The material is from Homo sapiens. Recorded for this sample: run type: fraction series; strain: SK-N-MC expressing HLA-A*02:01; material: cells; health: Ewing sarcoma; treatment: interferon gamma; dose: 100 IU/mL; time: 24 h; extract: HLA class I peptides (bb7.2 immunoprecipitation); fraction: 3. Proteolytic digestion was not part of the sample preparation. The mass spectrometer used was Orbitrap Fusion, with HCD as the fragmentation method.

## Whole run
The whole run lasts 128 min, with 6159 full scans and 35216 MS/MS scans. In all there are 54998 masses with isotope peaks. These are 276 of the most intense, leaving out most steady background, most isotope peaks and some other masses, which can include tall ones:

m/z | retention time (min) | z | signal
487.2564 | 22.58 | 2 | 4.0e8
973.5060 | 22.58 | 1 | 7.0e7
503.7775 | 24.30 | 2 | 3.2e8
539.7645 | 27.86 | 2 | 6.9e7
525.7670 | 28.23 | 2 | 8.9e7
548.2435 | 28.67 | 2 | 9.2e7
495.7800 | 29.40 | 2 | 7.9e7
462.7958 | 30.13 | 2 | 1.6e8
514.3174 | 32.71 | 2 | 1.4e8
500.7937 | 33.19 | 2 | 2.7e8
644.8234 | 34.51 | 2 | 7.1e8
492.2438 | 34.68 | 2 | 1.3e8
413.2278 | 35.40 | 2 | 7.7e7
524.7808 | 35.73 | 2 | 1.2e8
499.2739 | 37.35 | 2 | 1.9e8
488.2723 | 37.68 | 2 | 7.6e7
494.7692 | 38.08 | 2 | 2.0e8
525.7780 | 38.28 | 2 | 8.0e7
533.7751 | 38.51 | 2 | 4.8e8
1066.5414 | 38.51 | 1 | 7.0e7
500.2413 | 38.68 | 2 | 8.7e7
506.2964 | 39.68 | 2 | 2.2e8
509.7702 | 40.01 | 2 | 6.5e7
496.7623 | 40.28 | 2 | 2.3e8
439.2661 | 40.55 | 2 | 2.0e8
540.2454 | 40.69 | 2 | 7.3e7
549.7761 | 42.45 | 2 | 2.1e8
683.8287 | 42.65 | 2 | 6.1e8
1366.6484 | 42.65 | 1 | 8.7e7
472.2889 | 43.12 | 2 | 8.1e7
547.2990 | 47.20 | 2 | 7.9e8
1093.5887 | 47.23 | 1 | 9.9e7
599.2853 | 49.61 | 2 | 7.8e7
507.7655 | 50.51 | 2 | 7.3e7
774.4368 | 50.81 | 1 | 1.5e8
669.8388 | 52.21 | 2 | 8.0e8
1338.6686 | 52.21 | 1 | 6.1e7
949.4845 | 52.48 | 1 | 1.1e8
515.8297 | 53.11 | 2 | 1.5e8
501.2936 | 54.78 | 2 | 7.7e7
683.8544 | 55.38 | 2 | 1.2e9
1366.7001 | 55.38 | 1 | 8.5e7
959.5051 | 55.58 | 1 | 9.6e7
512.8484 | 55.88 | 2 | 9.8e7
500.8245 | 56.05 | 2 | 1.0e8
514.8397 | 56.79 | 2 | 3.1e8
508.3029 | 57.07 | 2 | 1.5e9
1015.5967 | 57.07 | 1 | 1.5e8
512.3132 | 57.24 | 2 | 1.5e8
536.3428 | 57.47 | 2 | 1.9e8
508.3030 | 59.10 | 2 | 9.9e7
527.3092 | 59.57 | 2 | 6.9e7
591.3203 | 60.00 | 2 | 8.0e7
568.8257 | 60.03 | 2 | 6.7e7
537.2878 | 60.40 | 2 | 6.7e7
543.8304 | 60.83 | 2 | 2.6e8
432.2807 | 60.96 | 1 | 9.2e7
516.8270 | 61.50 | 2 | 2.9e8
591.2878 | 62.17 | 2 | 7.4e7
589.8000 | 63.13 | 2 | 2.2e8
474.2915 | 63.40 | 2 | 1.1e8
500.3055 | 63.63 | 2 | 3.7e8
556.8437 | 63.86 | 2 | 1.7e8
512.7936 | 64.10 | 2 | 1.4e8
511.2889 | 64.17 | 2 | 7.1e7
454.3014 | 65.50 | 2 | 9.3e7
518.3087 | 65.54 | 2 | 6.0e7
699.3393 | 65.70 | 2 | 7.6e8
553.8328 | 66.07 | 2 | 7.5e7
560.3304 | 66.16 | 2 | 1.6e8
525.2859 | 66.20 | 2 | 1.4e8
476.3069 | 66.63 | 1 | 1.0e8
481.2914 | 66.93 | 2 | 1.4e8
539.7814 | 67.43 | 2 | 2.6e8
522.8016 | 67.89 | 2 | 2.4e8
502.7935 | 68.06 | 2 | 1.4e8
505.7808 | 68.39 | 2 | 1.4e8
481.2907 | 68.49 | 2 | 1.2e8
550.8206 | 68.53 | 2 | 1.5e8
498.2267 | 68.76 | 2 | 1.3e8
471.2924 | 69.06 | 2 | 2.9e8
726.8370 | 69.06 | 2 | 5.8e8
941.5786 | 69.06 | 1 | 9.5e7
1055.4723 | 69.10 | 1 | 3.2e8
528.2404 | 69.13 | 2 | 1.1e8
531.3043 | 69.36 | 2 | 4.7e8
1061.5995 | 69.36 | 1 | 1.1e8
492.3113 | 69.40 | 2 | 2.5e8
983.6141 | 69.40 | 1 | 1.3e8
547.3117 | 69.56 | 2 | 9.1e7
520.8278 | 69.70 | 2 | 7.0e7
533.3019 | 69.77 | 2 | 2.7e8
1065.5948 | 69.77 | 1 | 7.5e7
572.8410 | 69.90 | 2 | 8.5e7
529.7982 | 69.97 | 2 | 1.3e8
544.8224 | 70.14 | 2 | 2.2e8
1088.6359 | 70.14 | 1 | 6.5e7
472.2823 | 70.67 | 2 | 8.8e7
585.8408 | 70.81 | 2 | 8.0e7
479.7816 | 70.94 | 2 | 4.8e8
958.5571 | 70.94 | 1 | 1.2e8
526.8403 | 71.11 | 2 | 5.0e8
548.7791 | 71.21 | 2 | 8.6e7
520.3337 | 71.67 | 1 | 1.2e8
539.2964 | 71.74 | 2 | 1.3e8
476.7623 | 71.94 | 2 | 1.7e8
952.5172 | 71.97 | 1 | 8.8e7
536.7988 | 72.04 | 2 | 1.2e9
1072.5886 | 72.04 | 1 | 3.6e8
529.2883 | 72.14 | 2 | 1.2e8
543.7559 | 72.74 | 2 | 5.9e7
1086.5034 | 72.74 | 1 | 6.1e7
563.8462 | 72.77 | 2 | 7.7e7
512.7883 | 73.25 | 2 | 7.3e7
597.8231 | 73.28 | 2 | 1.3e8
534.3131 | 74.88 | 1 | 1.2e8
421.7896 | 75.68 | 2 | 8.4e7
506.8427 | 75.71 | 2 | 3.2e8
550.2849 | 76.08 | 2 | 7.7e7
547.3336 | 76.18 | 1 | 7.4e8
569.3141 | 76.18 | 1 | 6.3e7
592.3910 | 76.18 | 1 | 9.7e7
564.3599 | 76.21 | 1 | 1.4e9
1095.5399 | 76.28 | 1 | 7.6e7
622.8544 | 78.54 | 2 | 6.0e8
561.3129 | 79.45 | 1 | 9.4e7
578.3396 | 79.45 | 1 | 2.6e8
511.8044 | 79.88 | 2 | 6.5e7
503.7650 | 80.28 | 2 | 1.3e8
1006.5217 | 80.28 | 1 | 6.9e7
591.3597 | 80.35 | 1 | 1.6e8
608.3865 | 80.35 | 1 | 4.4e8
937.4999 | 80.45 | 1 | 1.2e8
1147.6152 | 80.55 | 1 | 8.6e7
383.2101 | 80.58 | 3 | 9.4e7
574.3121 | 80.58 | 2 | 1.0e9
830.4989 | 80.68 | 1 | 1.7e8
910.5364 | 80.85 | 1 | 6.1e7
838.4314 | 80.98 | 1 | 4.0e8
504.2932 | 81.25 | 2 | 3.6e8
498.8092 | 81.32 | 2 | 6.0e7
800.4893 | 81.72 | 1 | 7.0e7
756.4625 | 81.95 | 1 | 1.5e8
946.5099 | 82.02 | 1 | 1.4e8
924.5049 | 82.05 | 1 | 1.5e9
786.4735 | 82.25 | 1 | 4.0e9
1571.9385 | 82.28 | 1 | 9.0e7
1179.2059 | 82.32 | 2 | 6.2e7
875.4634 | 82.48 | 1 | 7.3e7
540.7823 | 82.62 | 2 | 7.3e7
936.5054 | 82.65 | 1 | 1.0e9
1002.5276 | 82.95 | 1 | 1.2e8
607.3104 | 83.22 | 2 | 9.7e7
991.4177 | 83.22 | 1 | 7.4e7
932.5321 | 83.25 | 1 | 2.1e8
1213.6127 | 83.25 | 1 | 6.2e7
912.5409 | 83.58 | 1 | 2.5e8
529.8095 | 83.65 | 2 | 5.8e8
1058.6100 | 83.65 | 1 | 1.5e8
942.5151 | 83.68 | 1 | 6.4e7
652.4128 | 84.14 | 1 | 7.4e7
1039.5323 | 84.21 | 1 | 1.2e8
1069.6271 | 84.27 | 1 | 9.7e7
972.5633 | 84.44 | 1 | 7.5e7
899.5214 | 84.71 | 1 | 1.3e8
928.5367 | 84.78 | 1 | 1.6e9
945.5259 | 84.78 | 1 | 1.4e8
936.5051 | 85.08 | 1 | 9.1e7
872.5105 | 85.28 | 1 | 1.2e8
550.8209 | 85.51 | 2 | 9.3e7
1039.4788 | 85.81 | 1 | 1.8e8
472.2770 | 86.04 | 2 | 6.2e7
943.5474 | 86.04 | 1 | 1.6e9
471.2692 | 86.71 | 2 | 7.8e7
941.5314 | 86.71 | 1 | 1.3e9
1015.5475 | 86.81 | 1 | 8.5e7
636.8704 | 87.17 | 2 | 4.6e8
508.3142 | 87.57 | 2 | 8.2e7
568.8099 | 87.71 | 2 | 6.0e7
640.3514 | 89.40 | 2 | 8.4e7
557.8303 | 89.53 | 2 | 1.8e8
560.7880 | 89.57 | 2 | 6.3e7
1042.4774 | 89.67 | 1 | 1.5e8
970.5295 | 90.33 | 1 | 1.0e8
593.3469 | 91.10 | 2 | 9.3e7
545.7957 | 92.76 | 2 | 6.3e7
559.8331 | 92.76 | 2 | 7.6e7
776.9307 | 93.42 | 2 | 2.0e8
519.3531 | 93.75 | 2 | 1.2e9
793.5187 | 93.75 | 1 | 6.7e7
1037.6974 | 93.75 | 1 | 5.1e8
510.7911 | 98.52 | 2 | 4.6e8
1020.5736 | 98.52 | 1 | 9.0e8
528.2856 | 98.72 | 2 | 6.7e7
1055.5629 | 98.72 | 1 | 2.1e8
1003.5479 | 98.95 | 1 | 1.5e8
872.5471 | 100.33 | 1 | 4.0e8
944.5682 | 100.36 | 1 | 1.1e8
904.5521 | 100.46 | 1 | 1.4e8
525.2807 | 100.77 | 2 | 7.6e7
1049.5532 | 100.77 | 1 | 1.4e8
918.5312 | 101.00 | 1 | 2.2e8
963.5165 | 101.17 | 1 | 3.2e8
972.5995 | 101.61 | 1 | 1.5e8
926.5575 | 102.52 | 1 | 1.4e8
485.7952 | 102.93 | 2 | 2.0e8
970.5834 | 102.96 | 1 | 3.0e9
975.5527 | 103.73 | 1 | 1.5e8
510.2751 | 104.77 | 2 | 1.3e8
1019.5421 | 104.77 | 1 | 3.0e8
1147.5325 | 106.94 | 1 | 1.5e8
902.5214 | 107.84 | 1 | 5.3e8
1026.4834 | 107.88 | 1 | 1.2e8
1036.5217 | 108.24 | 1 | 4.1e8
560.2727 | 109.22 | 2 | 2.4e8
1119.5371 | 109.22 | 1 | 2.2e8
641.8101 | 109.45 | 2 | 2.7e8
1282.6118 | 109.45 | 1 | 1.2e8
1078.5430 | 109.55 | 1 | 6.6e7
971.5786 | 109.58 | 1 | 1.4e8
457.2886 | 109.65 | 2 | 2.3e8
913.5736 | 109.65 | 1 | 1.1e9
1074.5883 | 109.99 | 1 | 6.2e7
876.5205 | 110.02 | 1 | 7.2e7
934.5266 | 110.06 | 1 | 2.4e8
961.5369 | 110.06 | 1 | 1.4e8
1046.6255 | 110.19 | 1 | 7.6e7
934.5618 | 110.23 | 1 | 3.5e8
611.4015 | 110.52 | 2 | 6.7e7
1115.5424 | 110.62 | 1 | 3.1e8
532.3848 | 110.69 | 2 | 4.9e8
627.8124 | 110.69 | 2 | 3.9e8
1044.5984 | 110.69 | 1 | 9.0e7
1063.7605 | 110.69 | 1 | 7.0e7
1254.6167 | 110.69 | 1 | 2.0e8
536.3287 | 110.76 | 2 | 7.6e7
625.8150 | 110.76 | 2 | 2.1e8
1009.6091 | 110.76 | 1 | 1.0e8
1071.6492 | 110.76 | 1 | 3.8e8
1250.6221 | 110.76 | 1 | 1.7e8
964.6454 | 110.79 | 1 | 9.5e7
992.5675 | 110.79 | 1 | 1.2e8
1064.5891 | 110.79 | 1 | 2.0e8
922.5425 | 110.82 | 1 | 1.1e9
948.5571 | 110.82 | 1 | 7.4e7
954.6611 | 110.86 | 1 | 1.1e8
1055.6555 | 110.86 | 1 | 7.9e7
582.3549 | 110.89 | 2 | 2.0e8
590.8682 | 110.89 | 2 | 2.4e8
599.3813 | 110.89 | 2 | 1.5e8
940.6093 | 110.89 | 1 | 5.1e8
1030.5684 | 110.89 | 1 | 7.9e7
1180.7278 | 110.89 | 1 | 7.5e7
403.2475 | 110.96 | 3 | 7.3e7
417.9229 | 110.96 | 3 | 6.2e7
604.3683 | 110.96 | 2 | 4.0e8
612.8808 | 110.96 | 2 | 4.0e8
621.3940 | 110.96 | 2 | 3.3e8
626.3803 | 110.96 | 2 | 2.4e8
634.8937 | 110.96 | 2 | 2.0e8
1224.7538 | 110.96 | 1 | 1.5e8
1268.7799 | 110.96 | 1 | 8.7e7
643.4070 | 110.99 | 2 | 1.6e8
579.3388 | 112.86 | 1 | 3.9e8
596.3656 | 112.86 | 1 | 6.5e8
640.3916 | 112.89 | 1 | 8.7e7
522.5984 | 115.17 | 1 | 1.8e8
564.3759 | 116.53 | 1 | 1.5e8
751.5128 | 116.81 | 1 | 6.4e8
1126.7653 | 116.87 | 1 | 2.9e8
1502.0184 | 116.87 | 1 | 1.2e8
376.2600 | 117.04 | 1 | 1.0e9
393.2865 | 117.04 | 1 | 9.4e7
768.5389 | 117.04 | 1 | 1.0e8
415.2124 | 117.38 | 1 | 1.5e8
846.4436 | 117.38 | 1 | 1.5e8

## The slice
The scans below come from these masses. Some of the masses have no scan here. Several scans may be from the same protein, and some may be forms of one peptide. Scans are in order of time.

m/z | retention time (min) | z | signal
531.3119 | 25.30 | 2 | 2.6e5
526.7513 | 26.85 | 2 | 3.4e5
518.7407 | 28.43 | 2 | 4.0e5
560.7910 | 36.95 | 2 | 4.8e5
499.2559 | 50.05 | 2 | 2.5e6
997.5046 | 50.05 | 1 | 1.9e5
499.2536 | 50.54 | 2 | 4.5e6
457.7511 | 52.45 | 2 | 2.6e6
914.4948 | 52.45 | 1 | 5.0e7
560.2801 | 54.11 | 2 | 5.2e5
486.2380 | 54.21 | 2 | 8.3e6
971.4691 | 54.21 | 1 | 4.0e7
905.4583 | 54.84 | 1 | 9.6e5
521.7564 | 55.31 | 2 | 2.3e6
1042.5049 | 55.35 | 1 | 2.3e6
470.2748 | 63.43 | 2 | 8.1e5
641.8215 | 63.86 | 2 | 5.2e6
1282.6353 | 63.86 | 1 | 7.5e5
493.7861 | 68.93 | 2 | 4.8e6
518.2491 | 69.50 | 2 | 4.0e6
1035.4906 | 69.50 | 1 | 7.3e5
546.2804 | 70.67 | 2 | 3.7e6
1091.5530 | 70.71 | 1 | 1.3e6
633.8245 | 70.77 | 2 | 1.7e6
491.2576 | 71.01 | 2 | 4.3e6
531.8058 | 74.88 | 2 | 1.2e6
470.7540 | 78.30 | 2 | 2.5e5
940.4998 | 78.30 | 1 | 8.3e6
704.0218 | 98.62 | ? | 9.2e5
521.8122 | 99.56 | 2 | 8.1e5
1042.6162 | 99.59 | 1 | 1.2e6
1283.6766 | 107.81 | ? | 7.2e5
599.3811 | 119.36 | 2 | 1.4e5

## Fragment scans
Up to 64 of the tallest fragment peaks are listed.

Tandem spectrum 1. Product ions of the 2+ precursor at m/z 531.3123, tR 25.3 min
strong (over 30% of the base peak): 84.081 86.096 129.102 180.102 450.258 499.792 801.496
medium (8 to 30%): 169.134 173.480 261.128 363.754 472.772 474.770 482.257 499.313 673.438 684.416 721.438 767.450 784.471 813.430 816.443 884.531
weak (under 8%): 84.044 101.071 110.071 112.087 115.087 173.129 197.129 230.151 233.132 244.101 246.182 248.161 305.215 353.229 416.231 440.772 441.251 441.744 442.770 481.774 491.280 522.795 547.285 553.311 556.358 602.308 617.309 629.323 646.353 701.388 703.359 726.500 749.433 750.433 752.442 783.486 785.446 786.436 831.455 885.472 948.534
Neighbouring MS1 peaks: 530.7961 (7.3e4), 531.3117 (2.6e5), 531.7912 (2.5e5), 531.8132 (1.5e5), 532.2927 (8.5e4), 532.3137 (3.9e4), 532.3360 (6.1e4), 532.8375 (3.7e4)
Proposed peptide: IM[+15.9949]QGRITKV
Confidence: near certain
Interpreted peaks: {"246.182": "y2", "673.438": "y6", "801.496": "y7", "948.534": "y8", "474.770": "y8(2+)", "261.128": "b2", "602.308": "b5", "816.443": "b7", "472.772": "b8(2+)", "783.486": "y7-H2O", "784.471": "y7-NH3", "884.531": "y8-CH4SO", "442.770": "y8-CH4SO(2+)", "197.129": "b2-CH4SO", "752.442": "b7-CH4SO", "233.132": "a2", "499.313": "prec-CH4SO(2+)", "522.795": "prec-NH3(2+)", "84.044": "immonium Q-NH3", "84.081": "immonium K-NH3", "86.096": "immonium L/I", "101.071": "immonium Q", "112.087": "immonium R-NH3"}

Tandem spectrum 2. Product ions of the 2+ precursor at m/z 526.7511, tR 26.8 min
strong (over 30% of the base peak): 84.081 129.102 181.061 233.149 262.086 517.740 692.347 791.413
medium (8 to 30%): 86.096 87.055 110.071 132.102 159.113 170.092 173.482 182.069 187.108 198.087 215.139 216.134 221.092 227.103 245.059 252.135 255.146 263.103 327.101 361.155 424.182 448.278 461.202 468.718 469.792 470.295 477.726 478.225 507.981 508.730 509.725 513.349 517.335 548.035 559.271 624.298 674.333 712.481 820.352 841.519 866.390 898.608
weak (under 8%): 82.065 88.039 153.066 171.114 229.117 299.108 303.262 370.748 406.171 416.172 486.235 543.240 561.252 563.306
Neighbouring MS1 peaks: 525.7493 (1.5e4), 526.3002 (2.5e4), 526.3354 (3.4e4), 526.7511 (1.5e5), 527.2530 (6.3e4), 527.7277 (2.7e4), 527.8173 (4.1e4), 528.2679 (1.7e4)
Proposed peptide: NM[+15.9949]VEDSKTL
Confidence: near certain
Interpreted peaks: {"132.102": "y1", "233.149": "y2", "448.278": "y4", "563.306": "y5", "692.347": "y6", "791.413": "y7", "262.086": "b2", "361.155": "b3", "820.352": "b7", "461.202": "b8(2+)", "215.139": "y2-H2O", "674.333": "y6-H2O", "198.087": "b2-CH4SO", "245.059": "b2-NH3", "87.055": "a1", "517.740": "prec-H2O(2+)", "84.081": "immonium K-NH3", "86.096": "immonium L/I", "88.039": "immonium D"}

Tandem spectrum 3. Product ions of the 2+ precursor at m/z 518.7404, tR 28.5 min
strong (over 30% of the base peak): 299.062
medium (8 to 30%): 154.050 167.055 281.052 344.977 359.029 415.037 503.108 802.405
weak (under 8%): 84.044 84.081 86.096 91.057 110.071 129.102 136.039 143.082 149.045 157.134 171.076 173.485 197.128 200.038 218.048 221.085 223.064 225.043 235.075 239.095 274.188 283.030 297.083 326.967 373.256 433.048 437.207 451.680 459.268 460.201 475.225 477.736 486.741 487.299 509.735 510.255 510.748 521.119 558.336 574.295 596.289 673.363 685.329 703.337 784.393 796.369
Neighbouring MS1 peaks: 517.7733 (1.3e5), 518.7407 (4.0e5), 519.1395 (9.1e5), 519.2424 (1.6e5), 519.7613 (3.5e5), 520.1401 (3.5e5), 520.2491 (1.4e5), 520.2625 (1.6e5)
Proposed peptide: SM[+15.9949]EDANVRV
Confidence: very likely
Interpreted peaks: {"274.188": "y2", "373.256": "y3", "487.299": "y4", "558.336": "y5", "673.363": "y6", "802.405": "y7", "475.225": "y8(2+)", "235.075": "b2", "460.201": "b8(2+)", "784.393": "y7-H2O", "171.076": "b2-CH4SO", "486.741": "prec-CH4SO(2+)", "509.735": "prec-H2O(2+)", "84.044": "immonium E-H2O"}

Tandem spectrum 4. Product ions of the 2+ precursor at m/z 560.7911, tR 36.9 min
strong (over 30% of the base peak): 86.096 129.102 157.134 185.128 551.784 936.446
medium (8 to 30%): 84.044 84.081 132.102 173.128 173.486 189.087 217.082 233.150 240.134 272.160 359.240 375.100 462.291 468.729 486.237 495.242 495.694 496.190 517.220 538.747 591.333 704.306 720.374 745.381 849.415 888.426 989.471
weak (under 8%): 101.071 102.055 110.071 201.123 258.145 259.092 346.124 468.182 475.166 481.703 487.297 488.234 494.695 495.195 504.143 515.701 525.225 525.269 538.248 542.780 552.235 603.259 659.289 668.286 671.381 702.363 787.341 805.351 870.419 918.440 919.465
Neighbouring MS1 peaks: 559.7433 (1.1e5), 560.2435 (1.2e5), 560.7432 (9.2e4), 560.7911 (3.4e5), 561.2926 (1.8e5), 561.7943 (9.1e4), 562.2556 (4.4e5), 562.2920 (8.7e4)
Proposed peptide: ALSEEEKTTL
Confidence: near certain
Interpreted peaks: {"132.102": "y1", "233.150": "y2", "462.291": "y4", "591.333": "y5", "720.374": "y6", "849.415": "y7", "936.446": "y8", "468.729": "y8(2+)", "525.269": "y9(2+)", "185.128": "b2", "272.160": "b3", "659.289": "b6", "888.426": "b8", "989.471": "b9", "495.242": "b9(2+)", "702.363": "y6-H2O", "918.440": "y8-H2O", "870.419": "b8-H2O", "486.237": "b9-H2O(2+)", "157.134": "a2", "551.784": "prec-H2O(2+)", "173.128": "internal LS-CO", "189.087": "internal SE-CO", "201.123": "internal LS", "217.082": "internal SE", "240.134": "internal EK-H2O", "258.145": "internal EK", "259.092": "internal EE", "346.124": "internal SEE", "475.166": "internal SEEE", "488.234": "internal EEKT", "84.044": "immonium E-H2O", "84.081": "immonium K-NH3", "86.096": "immonium L/I", "102.055": "immonium E"}

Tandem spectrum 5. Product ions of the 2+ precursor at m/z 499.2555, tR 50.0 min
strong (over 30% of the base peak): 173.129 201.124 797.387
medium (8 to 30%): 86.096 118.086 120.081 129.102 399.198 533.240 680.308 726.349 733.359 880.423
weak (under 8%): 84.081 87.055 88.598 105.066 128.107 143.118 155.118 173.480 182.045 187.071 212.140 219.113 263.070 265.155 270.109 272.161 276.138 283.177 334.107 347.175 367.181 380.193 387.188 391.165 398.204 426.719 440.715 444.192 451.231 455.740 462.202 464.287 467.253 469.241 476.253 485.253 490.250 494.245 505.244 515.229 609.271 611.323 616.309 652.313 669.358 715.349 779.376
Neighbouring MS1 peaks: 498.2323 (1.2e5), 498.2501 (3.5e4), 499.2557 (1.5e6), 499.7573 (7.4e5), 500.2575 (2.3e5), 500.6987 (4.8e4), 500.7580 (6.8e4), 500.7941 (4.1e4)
Proposed peptide: SIADM[+15.9949]KAFV
Confidence: near certain
Interpreted peaks: {"118.086": "y1", "265.155": "y2", "464.287": "y4", "611.323": "y5", "726.349": "y6", "797.387": "y7", "399.198": "y7(2+)", "455.740": "y8(2+)", "201.124": "b2", "272.161": "b3", "387.188": "b4", "733.359": "b7", "367.181": "b7(2+)", "880.423": "b8", "440.715": "b8(2+)", "779.376": "y7-H2O", "669.358": "b7-CH4SO", "715.349": "b7-H2O", "173.129": "a2", "467.253": "prec-CH4SO(2+)", "490.250": "prec-H2O(2+)", "187.071": "internal AD", "219.113": "internal AF", "263.070": "internal DM[+15.9949]", "276.138": "internal M[+15.9949]K", "334.107": "internal ADM[+15.9949]", "347.175": "internal M[+15.9949]KA", "391.165": "internal DM[+15.9949]K", "462.202": "internal ADM[+15.9949]K", "494.245": "internal M[+15.9949]KAF", "84.081": "immonium K-NH3", "86.096": "immonium L/I", "120.081": "immonium F"}

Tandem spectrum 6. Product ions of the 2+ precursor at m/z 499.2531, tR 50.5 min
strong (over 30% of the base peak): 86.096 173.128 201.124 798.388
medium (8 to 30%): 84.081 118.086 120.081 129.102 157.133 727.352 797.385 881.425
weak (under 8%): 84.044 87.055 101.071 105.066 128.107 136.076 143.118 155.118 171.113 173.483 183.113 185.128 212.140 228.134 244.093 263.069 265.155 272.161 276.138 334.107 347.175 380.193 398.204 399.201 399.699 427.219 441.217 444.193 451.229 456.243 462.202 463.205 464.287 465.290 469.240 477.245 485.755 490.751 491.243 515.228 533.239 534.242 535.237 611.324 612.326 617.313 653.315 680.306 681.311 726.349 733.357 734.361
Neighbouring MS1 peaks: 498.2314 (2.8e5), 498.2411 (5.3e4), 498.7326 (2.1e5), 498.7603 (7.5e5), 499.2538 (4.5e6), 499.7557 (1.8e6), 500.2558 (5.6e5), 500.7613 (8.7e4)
The same precursor as scan 5. Shared peaks include scan 5's b7, y1, y2, y4, y5, y6, y7 and y7(2+).
Proposed peptide: SIADM[+15.9949]KAFV
Confidence: very likely
Interpreted peaks: {"118.086": "y1", "265.155": "y2", "464.287": "y4", "611.324": "y5", "726.349": "y6", "797.385": "y7", "399.201": "y7(2+)", "201.124": "b2", "272.161": "b3", "733.357": "b7", "183.113": "b2-H2O", "173.128": "a2", "157.133": "internal IA-CO", "185.128": "internal IA", "263.069": "internal DM[+15.9949]", "276.138": "internal M[+15.9949]K", "334.107": "internal ADM[+15.9949]", "347.175": "internal M[+15.9949]KA", "462.202": "internal ADM[+15.9949]K", "84.081": "immonium K-NH3", "86.096": "immonium L/I", "120.081": "immonium F"}

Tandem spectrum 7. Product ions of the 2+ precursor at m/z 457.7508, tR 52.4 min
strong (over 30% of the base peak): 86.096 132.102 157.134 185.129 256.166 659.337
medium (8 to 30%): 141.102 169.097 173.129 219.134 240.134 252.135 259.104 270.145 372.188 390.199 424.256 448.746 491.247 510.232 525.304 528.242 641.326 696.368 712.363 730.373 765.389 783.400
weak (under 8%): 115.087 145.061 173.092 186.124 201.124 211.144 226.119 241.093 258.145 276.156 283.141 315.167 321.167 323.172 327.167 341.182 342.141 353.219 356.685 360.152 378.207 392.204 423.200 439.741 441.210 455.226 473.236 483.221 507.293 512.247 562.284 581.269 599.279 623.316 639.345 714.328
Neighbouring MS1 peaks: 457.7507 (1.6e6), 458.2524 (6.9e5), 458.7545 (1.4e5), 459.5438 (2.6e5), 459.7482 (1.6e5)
Proposed peptide: ALAPATGGGSL
Confidence: near certain
Interpreted peaks: {"132.102": "y1", "219.134": "y2", "276.156": "y3", "390.199": "y5", "491.247": "y6", "562.284": "y7", "659.337": "y8", "730.373": "y9", "185.129": "b2", "256.166": "b3", "353.219": "b4", "424.256": "b5", "525.304": "b6", "639.345": "b8", "696.368": "b9", "783.400": "b10", "201.124": "y2-H2O", "258.145": "y3-H2O", "315.167": "y4-H2O", "372.188": "y5-H2O", "473.236": "y6-H2O", "641.326": "y8-H2O", "712.363": "y9-H2O", "507.293": "b6-H2O", "765.389": "b10-H2O", "157.134": "a2", "448.746": "prec-H2O(2+)", "141.102": "internal AP-CO", "145.061": "internal GS", "169.097": "internal AP", "173.092": "internal AT", "240.134": "internal APA", "252.135": "internal PAT-H2O", "259.104": "internal GGGS", "270.145": "internal PAT", "327.167": "internal PATG", "341.182": "internal APAT", "441.210": "internal PATGGG", "86.096": "immonium L/I"}

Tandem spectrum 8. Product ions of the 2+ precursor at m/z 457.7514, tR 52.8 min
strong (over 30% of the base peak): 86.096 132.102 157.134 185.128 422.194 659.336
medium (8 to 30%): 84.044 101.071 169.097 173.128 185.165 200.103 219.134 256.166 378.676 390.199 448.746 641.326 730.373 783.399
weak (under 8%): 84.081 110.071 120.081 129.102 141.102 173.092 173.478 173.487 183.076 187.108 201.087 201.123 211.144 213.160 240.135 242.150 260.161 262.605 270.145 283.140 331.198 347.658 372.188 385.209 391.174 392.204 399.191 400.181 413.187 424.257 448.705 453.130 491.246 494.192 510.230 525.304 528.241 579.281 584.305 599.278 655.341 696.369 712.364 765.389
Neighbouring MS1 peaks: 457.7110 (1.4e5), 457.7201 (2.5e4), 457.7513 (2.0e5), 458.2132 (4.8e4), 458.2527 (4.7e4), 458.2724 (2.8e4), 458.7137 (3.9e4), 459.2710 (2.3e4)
The same precursor as scan 7 and at about the same time. The peaks in common include scan 7's b9, b10, y1, y2, y5, y6, y8 and y9.
Proposed peptide: ALAPATGGGSL
Confidence: near certain
Interpreted peaks: {"132.102": "y1", "219.134": "y2", "390.199": "y5", "491.246": "y6", "659.336": "y8", "730.373": "y9", "185.128": "b2", "256.166": "b3", "424.257": "b5", "525.304": "b6", "696.369": "b9", "783.399": "b10", "201.123": "y2-H2O", "372.188": "y5-H2O", "641.326": "y8-H2O", "712.364": "y9-H2O", "765.389": "b10-H2O", "157.134": "a2", "448.746": "prec-H2O(2+)", "141.102": "internal AP-CO", "169.097": "internal AP", "173.092": "internal AT", "240.135": "internal APA", "270.145": "internal PAT", "86.096": "immonium L/I"}

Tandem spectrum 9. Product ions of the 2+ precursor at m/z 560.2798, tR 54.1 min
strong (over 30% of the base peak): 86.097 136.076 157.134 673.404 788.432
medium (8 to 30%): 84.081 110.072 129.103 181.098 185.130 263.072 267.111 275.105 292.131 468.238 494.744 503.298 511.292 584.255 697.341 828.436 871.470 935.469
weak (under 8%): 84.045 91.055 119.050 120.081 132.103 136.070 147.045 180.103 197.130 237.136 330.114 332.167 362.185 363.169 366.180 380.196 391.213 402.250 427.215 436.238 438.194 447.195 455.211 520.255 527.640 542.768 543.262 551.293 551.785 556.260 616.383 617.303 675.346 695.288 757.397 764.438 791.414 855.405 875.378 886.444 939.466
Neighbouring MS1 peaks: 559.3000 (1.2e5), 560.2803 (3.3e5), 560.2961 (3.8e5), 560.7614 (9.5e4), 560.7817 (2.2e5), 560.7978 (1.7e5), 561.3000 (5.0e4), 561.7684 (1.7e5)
Proposed peptide: YQAM[+15.9949]VHELL
Confidence: near certain
Interpreted peaks: {"132.103": "y1", "511.292": "y4", "757.397": "y6", "828.436": "y7", "292.131": "b2", "363.169": "b3", "875.378": "b7", "438.194": "b7(2+)", "764.438": "y7-CH4SO", "939.466": "y8-NH3", "275.105": "b2-NH3", "362.185": "internal HEL-H2O", "366.180": "internal VHE", "380.196": "internal HEL", "455.211": "internal AM[+15.9949]VH", "84.045": "immonium E-H2O", "86.097": "immonium L/I", "110.072": "immonium H", "136.076": "immonium Y"}

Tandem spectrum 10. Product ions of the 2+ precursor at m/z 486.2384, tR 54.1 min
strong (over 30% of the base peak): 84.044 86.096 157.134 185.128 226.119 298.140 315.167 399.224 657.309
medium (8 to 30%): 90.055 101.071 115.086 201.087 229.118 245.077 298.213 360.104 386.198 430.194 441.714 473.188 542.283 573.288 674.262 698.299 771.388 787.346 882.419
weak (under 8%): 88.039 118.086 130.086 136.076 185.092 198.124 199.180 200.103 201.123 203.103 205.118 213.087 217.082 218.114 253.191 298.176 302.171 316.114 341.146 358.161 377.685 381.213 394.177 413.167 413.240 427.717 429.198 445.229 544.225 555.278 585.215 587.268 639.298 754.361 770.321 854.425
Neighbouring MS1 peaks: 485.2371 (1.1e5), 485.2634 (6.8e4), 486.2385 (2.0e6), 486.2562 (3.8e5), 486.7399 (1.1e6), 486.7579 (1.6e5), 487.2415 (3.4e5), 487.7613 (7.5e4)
Proposed peptide: ALIDEDPQA
Confidence: near certain
Interpreted peaks: {"90.055": "y1", "218.114": "y2", "315.167": "y3", "430.194": "y4", "674.262": "y6", "787.346": "y7", "185.128": "b2", "298.213": "b3", "413.240": "b4", "542.283": "b5", "657.309": "b6", "754.361": "b7", "882.419": "b8", "200.103": "y2-H2O", "201.087": "y2-NH3", "298.140": "y3-NH3", "413.167": "y4-NH3", "770.321": "y7-NH3", "639.298": "b6-H2O", "157.134": "a2", "185.092": "internal DP-CO", "198.124": "internal PQ-CO", "201.123": "internal ID-CO", "213.087": "internal DP", "217.082": "internal DE-CO", "226.119": "internal PQ", "229.118": "internal ID", "245.077": "internal DE", "341.146": "internal DPQ", "358.161": "internal IDE", "360.104": "internal DED", "473.188": "internal IDED", "84.044": "immonium E-H2O", "86.096": "immonium L/I", "88.039": "immonium D", "101.071": "immonium Q"}
Apparently also in the isolation window: TTLEQPPSV [z=2] - y1 118.086, b2 203.103, y2 205.118, y3 302.171, y4 399.224, b4 445.229, b5 573.288, b8 854.425

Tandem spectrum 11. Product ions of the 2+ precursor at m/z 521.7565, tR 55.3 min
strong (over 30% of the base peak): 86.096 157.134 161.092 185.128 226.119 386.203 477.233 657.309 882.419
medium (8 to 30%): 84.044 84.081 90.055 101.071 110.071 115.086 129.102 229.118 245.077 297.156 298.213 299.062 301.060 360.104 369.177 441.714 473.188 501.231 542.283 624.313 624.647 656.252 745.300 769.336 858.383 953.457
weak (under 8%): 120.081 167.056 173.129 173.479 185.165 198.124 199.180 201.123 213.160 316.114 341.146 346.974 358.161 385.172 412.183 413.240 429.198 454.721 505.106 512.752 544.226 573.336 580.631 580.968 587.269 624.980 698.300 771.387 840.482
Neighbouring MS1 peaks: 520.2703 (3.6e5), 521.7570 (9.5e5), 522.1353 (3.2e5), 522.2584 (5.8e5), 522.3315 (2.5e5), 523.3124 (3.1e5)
Against scan 10, the neutral mass is about 71.04 Da heavier. Recurring here: scan 10's b2, b3, b4, b5, b6, b8 and y1. Shifted by that mass: that scan's y3 to 386.203 (y4 here), y4 to 501.231 (y5 here), y6 to 745.300 (y7 here), y7 to 858.383 (y8 here).
Proposed peptide: ALIDEDPQAA
Confidence: near certain
Interpreted peaks: {"90.055": "y1", "161.092": "y2", "386.203": "y4", "501.231": "y5", "745.300": "y7", "858.383": "y8", "185.128": "b2", "298.213": "b3", "413.240": "b4", "542.283": "b5", "657.309": "b6", "882.419": "b8", "953.457": "b9", "369.177": "y4-NH3", "157.134": "a2", "512.752": "prec-H2O(2+)", "198.124": "internal PQ-CO", "201.123": "internal ID-CO", "226.119": "internal PQ", "229.118": "internal ID", "245.077": "internal DE", "297.156": "internal PQA", "341.146": "internal DPQ", "358.161": "internal IDE", "360.104": "internal DED", "412.183": "internal DPQA", "473.188": "internal IDED", "84.044": "immonium E-H2O", "86.096": "immonium L/I", "101.071": "immonium Q"}

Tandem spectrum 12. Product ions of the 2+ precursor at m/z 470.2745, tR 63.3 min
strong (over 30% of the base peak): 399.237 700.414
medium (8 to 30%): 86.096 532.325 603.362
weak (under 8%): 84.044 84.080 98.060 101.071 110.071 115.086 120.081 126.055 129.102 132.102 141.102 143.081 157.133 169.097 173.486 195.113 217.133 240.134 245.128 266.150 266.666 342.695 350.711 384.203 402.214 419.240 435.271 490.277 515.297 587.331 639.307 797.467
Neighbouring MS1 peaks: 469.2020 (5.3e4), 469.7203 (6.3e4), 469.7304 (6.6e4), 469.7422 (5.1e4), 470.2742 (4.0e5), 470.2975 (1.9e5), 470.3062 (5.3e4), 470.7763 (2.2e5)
Proposed peptide: AAPPAPFRL
Confidence: near certain
Interpreted peaks: {"132.102": "y1", "435.271": "y3", "532.325": "y4", "266.666": "y4(2+)", "603.362": "y5", "700.414": "y6", "350.711": "y6(2+)", "797.467": "y7", "399.237": "y7(2+)", "143.081": "b2", "240.134": "b3", "515.297": "y4-NH3", "115.086": "a2", "141.102": "internal AP-CO", "169.097": "internal AP", "195.113": "internal PP", "217.133": "internal PF-CO", "245.128": "internal PF", "266.150": "internal APP", "86.096": "immonium L/I", "120.081": "immonium F"}

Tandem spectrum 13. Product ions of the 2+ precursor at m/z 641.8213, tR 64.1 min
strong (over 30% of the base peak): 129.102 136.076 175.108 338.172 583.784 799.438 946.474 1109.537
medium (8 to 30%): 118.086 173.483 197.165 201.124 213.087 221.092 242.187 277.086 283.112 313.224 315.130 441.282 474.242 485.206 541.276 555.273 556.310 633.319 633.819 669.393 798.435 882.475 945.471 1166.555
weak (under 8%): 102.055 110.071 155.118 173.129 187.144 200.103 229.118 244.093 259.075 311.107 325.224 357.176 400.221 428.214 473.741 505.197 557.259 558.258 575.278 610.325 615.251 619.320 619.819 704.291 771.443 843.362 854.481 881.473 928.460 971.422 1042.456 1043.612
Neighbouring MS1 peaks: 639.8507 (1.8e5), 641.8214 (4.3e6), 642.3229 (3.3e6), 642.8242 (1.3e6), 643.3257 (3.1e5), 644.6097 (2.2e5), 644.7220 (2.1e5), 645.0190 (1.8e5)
Proposed peptide: KIAQDLEM[+15.9949]YGV
Confidence: near certain
Interpreted peaks: {"118.086": "y1", "175.108": "y2", "338.172": "y3", "485.206": "y4", "242.187": "b2", "313.224": "b3", "441.282": "b4", "556.310": "b5", "669.393": "b6", "798.435": "b7", "945.471": "b8", "881.473": "b8-CH4SO", "315.130": "internal AQD", "357.176": "internal QDL", "428.214": "internal IAQD", "505.197": "internal DLEM[+15.9949]", "102.055": "immonium E", "136.076": "immonium Y"}

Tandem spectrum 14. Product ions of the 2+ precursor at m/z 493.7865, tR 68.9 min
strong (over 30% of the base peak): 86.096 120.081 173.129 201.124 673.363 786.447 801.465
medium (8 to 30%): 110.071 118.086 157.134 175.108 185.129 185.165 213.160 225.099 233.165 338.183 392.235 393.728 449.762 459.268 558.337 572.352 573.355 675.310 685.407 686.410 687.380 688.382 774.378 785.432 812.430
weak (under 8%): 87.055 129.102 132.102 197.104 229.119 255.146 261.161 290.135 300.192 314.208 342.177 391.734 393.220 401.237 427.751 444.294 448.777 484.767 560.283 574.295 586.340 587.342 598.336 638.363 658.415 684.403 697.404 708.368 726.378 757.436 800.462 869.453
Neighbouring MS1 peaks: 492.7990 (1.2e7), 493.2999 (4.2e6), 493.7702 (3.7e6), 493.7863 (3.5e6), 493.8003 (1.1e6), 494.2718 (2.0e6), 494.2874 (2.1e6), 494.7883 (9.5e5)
Proposed peptide: SLLDNGLRV
Confidence: near certain
Interpreted peaks: {"118.086": "y1", "444.294": "y4", "558.337": "y5", "673.363": "y6", "786.447": "y7", "393.728": "y7(2+)", "201.124": "b2", "314.208": "b3", "173.129": "a2", "229.119": "internal LD", "86.096": "immonium L/I", "87.055": "immonium N"}
Apparently also in the isolation window: FLSHLVDGV [z=2] - y2 175.108, b2 261.161, y3 290.135, b5 598.336, b6 697.404, y7 726.378, b7 812.430, b8 869.453

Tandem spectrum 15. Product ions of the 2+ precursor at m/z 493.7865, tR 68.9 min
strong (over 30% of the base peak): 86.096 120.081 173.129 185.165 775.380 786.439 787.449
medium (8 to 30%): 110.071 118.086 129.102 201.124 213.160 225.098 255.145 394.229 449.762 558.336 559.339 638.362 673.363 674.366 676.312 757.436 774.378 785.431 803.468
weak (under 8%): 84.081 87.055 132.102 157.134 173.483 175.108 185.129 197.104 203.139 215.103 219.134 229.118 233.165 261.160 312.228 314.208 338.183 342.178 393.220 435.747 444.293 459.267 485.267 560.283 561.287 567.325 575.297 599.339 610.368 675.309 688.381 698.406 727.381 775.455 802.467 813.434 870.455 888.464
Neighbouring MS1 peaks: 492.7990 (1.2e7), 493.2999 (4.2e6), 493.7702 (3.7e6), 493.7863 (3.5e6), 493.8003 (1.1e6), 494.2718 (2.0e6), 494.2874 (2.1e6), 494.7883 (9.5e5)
Same precursor as scan 14 and at about the same time. Recurring here: scan 14's b2, b3, y1, y4, y5 and y6.
Proposed peptide: SLLDNGLRV
Confidence: near certain
Interpreted peaks: {"118.086": "y1", "444.293": "y4", "558.336": "y5", "673.363": "y6", "201.124": "b2", "314.208": "b3", "173.129": "a2", "485.267": "prec-NH3(2+)", "86.096": "immonium L/I", "87.055": "immonium N"}
Apparently also in the isolation window: VLVDAFSHV [z=2] - b2 213.160, y2 255.145, b3 312.228, y3 342.178, y5 560.283, y6 675.309, y7 774.378

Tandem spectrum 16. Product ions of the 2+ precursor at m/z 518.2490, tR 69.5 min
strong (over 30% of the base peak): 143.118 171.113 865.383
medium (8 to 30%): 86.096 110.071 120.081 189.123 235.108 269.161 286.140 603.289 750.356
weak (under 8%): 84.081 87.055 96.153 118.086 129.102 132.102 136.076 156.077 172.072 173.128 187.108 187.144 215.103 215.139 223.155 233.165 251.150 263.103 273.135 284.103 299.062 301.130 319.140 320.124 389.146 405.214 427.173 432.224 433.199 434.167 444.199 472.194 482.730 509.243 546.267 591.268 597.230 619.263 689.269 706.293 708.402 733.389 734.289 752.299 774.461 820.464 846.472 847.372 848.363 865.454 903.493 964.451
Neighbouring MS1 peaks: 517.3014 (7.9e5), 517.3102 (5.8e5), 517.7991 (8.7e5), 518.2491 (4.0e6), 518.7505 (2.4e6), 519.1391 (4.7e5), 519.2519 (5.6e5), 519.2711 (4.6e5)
Proposed peptide: AVDFGNYHL
Confidence: near certain
Interpreted peaks: {"132.102": "y1", "269.161": "y2", "432.224": "y3", "546.267": "y4", "603.289": "y5", "750.356": "y6", "865.383": "y7", "433.199": "y7(2+)", "964.451": "y8", "482.730": "y8(2+)", "171.113": "b2", "286.140": "b3", "251.150": "y2-H2O", "847.372": "y7-H2O", "848.363": "y7-NH3", "143.118": "a2", "509.243": "prec-H2O(2+)", "172.072": "internal GN", "187.108": "internal VD-CO", "215.103": "internal VD", "235.108": "internal DF-CO", "263.103": "internal DF", "273.135": "internal YH-CO", "301.130": "internal YH", "319.140": "internal FGN", "320.124": "internal DFG", "434.167": "internal DFGN", "472.194": "internal GNYH", "86.096": "immonium L/I", "87.055": "immonium N", "110.071": "immonium H", "120.081": "immonium F", "136.076": "immonium Y"}

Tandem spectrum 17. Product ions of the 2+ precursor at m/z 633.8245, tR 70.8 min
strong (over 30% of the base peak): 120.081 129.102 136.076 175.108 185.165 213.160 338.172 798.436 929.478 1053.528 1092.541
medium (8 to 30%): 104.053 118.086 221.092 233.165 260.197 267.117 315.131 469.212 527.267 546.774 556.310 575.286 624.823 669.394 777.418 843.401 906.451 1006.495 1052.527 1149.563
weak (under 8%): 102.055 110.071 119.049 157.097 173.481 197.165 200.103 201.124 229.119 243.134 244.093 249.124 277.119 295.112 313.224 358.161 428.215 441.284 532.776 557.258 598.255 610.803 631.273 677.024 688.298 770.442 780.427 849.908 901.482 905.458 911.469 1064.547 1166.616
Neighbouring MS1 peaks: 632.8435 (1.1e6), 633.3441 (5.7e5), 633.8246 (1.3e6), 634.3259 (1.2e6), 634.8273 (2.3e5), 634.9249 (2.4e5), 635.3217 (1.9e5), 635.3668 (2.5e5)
Compared with scan 13, the neutral mass is about 15.99 Da lighter. Shared peaks include that scan's b3, b4, b5, b6, b7, y1, y2 and y3. Moved by the same mass: scan 13's b8 to 929.478, y4 to 469.212.
Proposed peptide: KIAQDLEMYGV
Confidence: near certain
Interpreted peaks: {"118.086": "y1", "175.108": "y2", "338.172": "y3", "469.212": "y4", "598.255": "y5", "313.224": "b3", "441.284": "b4", "556.310": "b5", "669.394": "b6", "798.436": "b7", "929.478": "b8", "1092.541": "b9", "546.774": "b9(2+)", "1149.563": "b10", "575.286": "b10(2+)", "157.097": "y2-H2O", "780.427": "b7-H2O", "911.469": "b8-H2O", "770.442": "a7", "901.482": "a8", "1064.547": "a9", "624.823": "prec-H2O(2+)", "200.103": "internal AQ", "201.124": "internal DL-CO", "221.092": "internal YG", "229.119": "internal DL", "243.134": "internal LE", "244.093": "internal QD", "267.117": "internal MY-CO", "295.112": "internal MY", "315.131": "internal AQD", "358.161": "internal DLE", "428.215": "internal IAQD", "102.055": "immonium E", "104.053": "immonium M", "136.076": "immonium Y"}

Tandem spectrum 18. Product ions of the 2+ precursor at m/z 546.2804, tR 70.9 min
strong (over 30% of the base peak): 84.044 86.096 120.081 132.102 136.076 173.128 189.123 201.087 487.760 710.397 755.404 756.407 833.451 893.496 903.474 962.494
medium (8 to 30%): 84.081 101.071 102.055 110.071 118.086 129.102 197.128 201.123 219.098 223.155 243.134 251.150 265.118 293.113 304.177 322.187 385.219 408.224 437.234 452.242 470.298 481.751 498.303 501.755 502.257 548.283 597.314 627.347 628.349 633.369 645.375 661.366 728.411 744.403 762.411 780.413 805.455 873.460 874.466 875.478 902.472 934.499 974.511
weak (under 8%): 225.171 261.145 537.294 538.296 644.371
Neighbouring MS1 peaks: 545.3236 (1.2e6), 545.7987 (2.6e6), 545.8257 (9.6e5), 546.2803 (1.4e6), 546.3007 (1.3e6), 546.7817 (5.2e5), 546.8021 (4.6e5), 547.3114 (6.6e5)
Proposed peptide: HLAFQIYEA
Confidence: near certain
Interpreted peaks: {"219.098": "y2", "251.150": "b2", "322.187": "b3", "597.314": "b5", "710.397": "b6", "873.460": "b7", "437.234": "b7(2+)", "501.755": "b8(2+)", "201.087": "y2-H2O", "304.177": "b3-H2O", "223.155": "a2", "84.044": "immonium E-H2O", "86.096": "immonium L/I", "101.071": "immonium Q", "102.055": "immonium E", "110.071": "immonium H", "120.081": "immonium F", "136.076": "immonium Y", "502.257": "b8(2+) isotope", "874.466": "b7 isotope"}
Apparently also in the isolation window: RLLDEQFAV [z=2] - y1 118.086, y2 189.123, b4 498.303, b5 627.347, b6 755.404, b7 902.472

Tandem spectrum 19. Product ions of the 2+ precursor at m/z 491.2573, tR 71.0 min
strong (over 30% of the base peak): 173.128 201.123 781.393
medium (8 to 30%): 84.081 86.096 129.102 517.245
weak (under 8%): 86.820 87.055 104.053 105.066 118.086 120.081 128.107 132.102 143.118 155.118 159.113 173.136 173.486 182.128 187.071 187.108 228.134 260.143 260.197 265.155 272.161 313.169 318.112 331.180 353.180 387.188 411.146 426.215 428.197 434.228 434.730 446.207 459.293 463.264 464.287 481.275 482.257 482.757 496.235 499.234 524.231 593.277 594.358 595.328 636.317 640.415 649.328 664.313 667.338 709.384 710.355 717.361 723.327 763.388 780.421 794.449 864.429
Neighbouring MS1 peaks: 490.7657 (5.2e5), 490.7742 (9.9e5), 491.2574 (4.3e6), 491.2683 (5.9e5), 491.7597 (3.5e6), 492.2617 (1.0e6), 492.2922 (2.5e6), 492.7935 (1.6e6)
Compared with scan 6, the neutral mass is about 15.99 Da lighter. Shared peaks include that scan's b2, b3, y1, y2 and y4. Shifted by that mass: that scan's b7 to 717.361, y5 to 595.328, y6 to 710.355, y7 to 781.393.
Proposed peptide: SIADMKAFV
Confidence: near certain
Interpreted peaks: {"118.086": "y1", "265.155": "y2", "464.287": "y4", "595.328": "y5", "710.355": "y6", "781.393": "y7", "201.123": "b2", "272.161": "b3", "387.188": "b4", "717.361": "b7", "864.429": "b8", "763.388": "y7-H2O", "173.128": "a2", "482.257": "prec-H2O(2+)", "187.071": "internal AD", "260.143": "internal MK", "318.112": "internal ADM", "331.180": "internal MKA", "446.207": "internal ADMK", "84.081": "immonium K-NH3", "86.096": "immonium L/I", "104.053": "immonium M", "120.081": "immonium F"}

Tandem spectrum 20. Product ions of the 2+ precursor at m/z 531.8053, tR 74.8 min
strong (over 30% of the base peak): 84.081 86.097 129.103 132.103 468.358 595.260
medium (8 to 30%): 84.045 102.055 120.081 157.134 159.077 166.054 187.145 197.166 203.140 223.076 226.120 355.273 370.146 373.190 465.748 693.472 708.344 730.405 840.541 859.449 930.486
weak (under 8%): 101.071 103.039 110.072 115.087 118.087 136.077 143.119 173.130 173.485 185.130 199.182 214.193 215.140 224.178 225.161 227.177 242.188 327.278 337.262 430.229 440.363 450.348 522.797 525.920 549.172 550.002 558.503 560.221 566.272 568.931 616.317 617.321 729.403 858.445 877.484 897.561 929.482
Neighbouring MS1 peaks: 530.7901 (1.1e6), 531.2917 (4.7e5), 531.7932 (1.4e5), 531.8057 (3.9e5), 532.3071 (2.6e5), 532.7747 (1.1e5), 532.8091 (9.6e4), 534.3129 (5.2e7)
Proposed peptide: KLLLPQFGM[+15.9949]
Confidence: near certain
Interpreted peaks: {"166.054": "y1", "223.076": "y2", "370.146": "y3", "595.260": "y5", "708.344": "y6", "242.188": "b2", "355.273": "b3", "468.358": "b4", "693.472": "b6", "840.541": "b7", "897.561": "b8", "102.055": "y1-CH4SO", "159.077": "y2-CH4SO", "224.178": "b2-H2O", "225.161": "b2-NH3", "337.262": "b3-H2O", "450.348": "b4-H2O", "214.193": "a2", "327.278": "a3", "440.363": "a4", "199.182": "internal LL-CO", "226.120": "internal PQ", "227.177": "internal LL", "373.190": "internal PQF", "84.045": "immonium Q-NH3", "84.081": "immonium K-NH3", "86.097": "immonium L/I", "101.071": "immonium Q", "120.081": "immonium F"}
Apparently also in the isolation window: KLMDQLEAL [z=2] - y1 132.103, y2 203.140, b5 616.317, b6 729.403, b7 858.445, b8 929.482

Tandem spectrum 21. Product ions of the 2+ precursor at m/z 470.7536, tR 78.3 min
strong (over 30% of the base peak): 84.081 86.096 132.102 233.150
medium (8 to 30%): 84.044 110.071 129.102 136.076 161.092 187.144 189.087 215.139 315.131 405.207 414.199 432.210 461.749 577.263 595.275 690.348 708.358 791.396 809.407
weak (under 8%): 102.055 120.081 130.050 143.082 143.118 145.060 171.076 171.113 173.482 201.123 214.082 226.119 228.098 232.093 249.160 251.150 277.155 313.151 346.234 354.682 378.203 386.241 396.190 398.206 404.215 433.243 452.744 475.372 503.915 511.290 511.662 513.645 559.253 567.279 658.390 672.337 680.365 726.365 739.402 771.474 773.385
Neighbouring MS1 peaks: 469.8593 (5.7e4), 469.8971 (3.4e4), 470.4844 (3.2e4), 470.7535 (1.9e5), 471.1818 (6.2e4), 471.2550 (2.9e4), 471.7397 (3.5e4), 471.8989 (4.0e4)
Proposed peptide: TSGSVYITL
Confidence: near certain
Interpreted peaks: {"132.102": "y1", "233.150": "y2", "346.234": "y3", "189.087": "b2", "432.210": "b5", "595.275": "b6", "708.358": "b7", "809.407": "b8", "215.139": "y2-H2O", "171.076": "b2-H2O", "228.098": "b3-H2O", "315.131": "b4-H2O", "414.199": "b5-H2O", "577.263": "b6-H2O", "690.348": "b7-H2O", "791.396": "b8-H2O", "161.092": "a2", "404.215": "a5", "567.279": "a6", "680.365": "a7", "461.749": "prec-H2O(2+)", "145.060": "internal SG", "214.082": "internal SGS-H2O", "232.093": "internal SGS", "249.160": "internal YI-CO", "277.155": "internal YI", "378.203": "internal YIT", "86.096": "immonium L/I", "136.076": "immonium Y"}

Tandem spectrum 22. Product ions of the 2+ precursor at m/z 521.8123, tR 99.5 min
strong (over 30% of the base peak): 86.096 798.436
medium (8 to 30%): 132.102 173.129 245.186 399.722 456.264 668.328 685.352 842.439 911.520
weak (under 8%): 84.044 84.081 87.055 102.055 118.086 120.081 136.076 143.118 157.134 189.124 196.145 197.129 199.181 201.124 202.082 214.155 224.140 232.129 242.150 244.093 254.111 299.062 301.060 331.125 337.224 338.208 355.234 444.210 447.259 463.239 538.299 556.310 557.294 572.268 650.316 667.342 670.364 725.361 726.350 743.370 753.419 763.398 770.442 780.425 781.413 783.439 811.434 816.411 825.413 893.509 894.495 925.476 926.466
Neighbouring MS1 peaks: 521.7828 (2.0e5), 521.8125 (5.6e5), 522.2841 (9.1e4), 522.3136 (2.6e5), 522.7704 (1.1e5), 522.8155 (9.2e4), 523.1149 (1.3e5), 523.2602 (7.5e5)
Proposed peptide: QLLSNELLL
Confidence: near certain
Interpreted peaks: {"132.102": "y1", "245.186": "y2", "242.150": "b2", "355.234": "b3", "556.310": "b5", "685.352": "b6", "798.436": "b7", "911.520": "b8", "224.140": "b2-H2O", "337.224": "b3-H2O", "338.208": "b3-NH3", "538.299": "b5-H2O", "667.342": "b6-H2O", "668.328": "b6-NH3", "780.425": "b7-H2O", "781.413": "b7-NH3", "893.509": "b8-H2O", "894.495": "b8-NH3", "214.155": "a2", "770.442": "a7", "173.129": "internal LS-CO", "201.124": "internal LS", "202.082": "internal SN", "244.093": "internal NE", "331.125": "internal SNE", "444.210": "internal LSNE", "84.044": "immonium E-H2O", "86.096": "immonium L/I", "87.055": "immonium N", "102.055": "immonium E"}

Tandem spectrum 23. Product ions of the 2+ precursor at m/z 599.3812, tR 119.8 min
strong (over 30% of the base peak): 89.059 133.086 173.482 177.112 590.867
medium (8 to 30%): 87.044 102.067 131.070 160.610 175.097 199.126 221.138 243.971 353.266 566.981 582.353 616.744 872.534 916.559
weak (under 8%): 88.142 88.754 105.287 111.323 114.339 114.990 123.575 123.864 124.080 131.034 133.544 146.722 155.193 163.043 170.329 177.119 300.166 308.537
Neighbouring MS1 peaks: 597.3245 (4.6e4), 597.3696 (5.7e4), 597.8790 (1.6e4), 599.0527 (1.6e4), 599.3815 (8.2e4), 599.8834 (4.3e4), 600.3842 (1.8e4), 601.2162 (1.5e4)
Proposed peptide: no confident match

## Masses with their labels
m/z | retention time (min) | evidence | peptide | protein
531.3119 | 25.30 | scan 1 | IM[+15.9949]QGRITKV | SMC2
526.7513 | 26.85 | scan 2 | NM[+15.9949]VEDSKTL | SMC2
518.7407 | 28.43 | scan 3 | SM[+15.9949]EDANVRV | ASPM
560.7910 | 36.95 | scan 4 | ALSEEEKTTL | IPO11
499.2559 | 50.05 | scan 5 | SIADM[+15.9949]KAFV | VPS45
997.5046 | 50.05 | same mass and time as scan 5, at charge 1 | SIADM[+15.9949]KAFV | VPS45
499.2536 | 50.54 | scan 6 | SIADM[+15.9949]KAFV | VPS45
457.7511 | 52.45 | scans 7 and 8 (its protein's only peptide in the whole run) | ALAPATGGGSL | APOL6 (rests on one peptide)
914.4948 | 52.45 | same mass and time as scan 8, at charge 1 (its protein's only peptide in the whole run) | ALAPATGGGSL | APOL6 (rests on one peptide)
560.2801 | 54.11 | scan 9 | YQAM[+15.9949]VHELL | VPS45
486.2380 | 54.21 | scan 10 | ALIDEDPQA | SUGT1
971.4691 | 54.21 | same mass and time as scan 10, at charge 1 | ALIDEDPQA | SUGT1
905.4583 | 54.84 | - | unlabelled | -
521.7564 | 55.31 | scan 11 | ALIDEDPQAA | SUGT1
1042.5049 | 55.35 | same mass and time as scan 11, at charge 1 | ALIDEDPQAA | SUGT1
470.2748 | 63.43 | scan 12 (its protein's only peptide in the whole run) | AAPPAPFRL | TNFRSF12A (rests on one peptide)
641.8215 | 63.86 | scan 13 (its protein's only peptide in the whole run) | KIAQDLEM[+15.9949]YGV | RDX (or a close relative) (rests on one peptide)
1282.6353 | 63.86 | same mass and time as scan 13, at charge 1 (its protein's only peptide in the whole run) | KIAQDLEM[+15.9949]YGV | RDX (or a close relative) (rests on one peptide)
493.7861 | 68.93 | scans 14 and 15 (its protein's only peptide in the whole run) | SLLDNGLRV | UQCRC1 (rests on one peptide)
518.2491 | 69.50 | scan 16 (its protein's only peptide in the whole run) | AVDFGNYHL | SLC7A5 (rests on one peptide)
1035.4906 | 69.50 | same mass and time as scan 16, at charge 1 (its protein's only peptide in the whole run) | AVDFGNYHL | SLC7A5 (rests on one peptide)
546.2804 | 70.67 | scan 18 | HLAFQIYEA | XPO5
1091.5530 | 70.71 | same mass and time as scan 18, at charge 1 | HLAFQIYEA | XPO5
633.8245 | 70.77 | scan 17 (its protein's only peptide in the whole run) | KIAQDLEMYGV | RDX (or a close relative) (rests on one peptide)
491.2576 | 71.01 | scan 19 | SIADMKAFV | VPS45
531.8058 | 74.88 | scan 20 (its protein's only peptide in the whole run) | KLLLPQFGM[+15.9949] | ART3 (rests on one peptide)
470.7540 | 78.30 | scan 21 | TSGSVYITL | SRP14
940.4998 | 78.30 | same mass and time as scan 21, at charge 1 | TSGSVYITL | SRP14
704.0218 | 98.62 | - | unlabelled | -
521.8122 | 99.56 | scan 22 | QLLSNELLL | XPO5
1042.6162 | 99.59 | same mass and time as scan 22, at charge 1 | QLLSNELLL | XPO5
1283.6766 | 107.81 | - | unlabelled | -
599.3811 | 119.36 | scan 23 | unlabelled | -

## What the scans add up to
- Scans 1 and 2: 2 peptides of Structural maintenance of chromosomes protein 2 (SMC2, O95347). These scans cover residues 145-153 and 337-345 of its 1197 residues.
- Scans 5, 6, 9 and 19: 2 peptides of Vacuolar protein sorting-associated protein 45 (VPS45, Q9NRW7). These scans cover residues 232-240 and 307-315 of its 570 residues.
- Scans 10 and 11: 2 peptides of Protein SGT1 homolog (SUGT1, Q9Y2Z0). These scans cover residues 21-30 of its 365 residues.
- Scans 18 and 22: 2 peptides of Exportin-5 (XPO5, Q9HAV4). These scans cover residues 632-640 and 1095-1103 of its 1204 residues.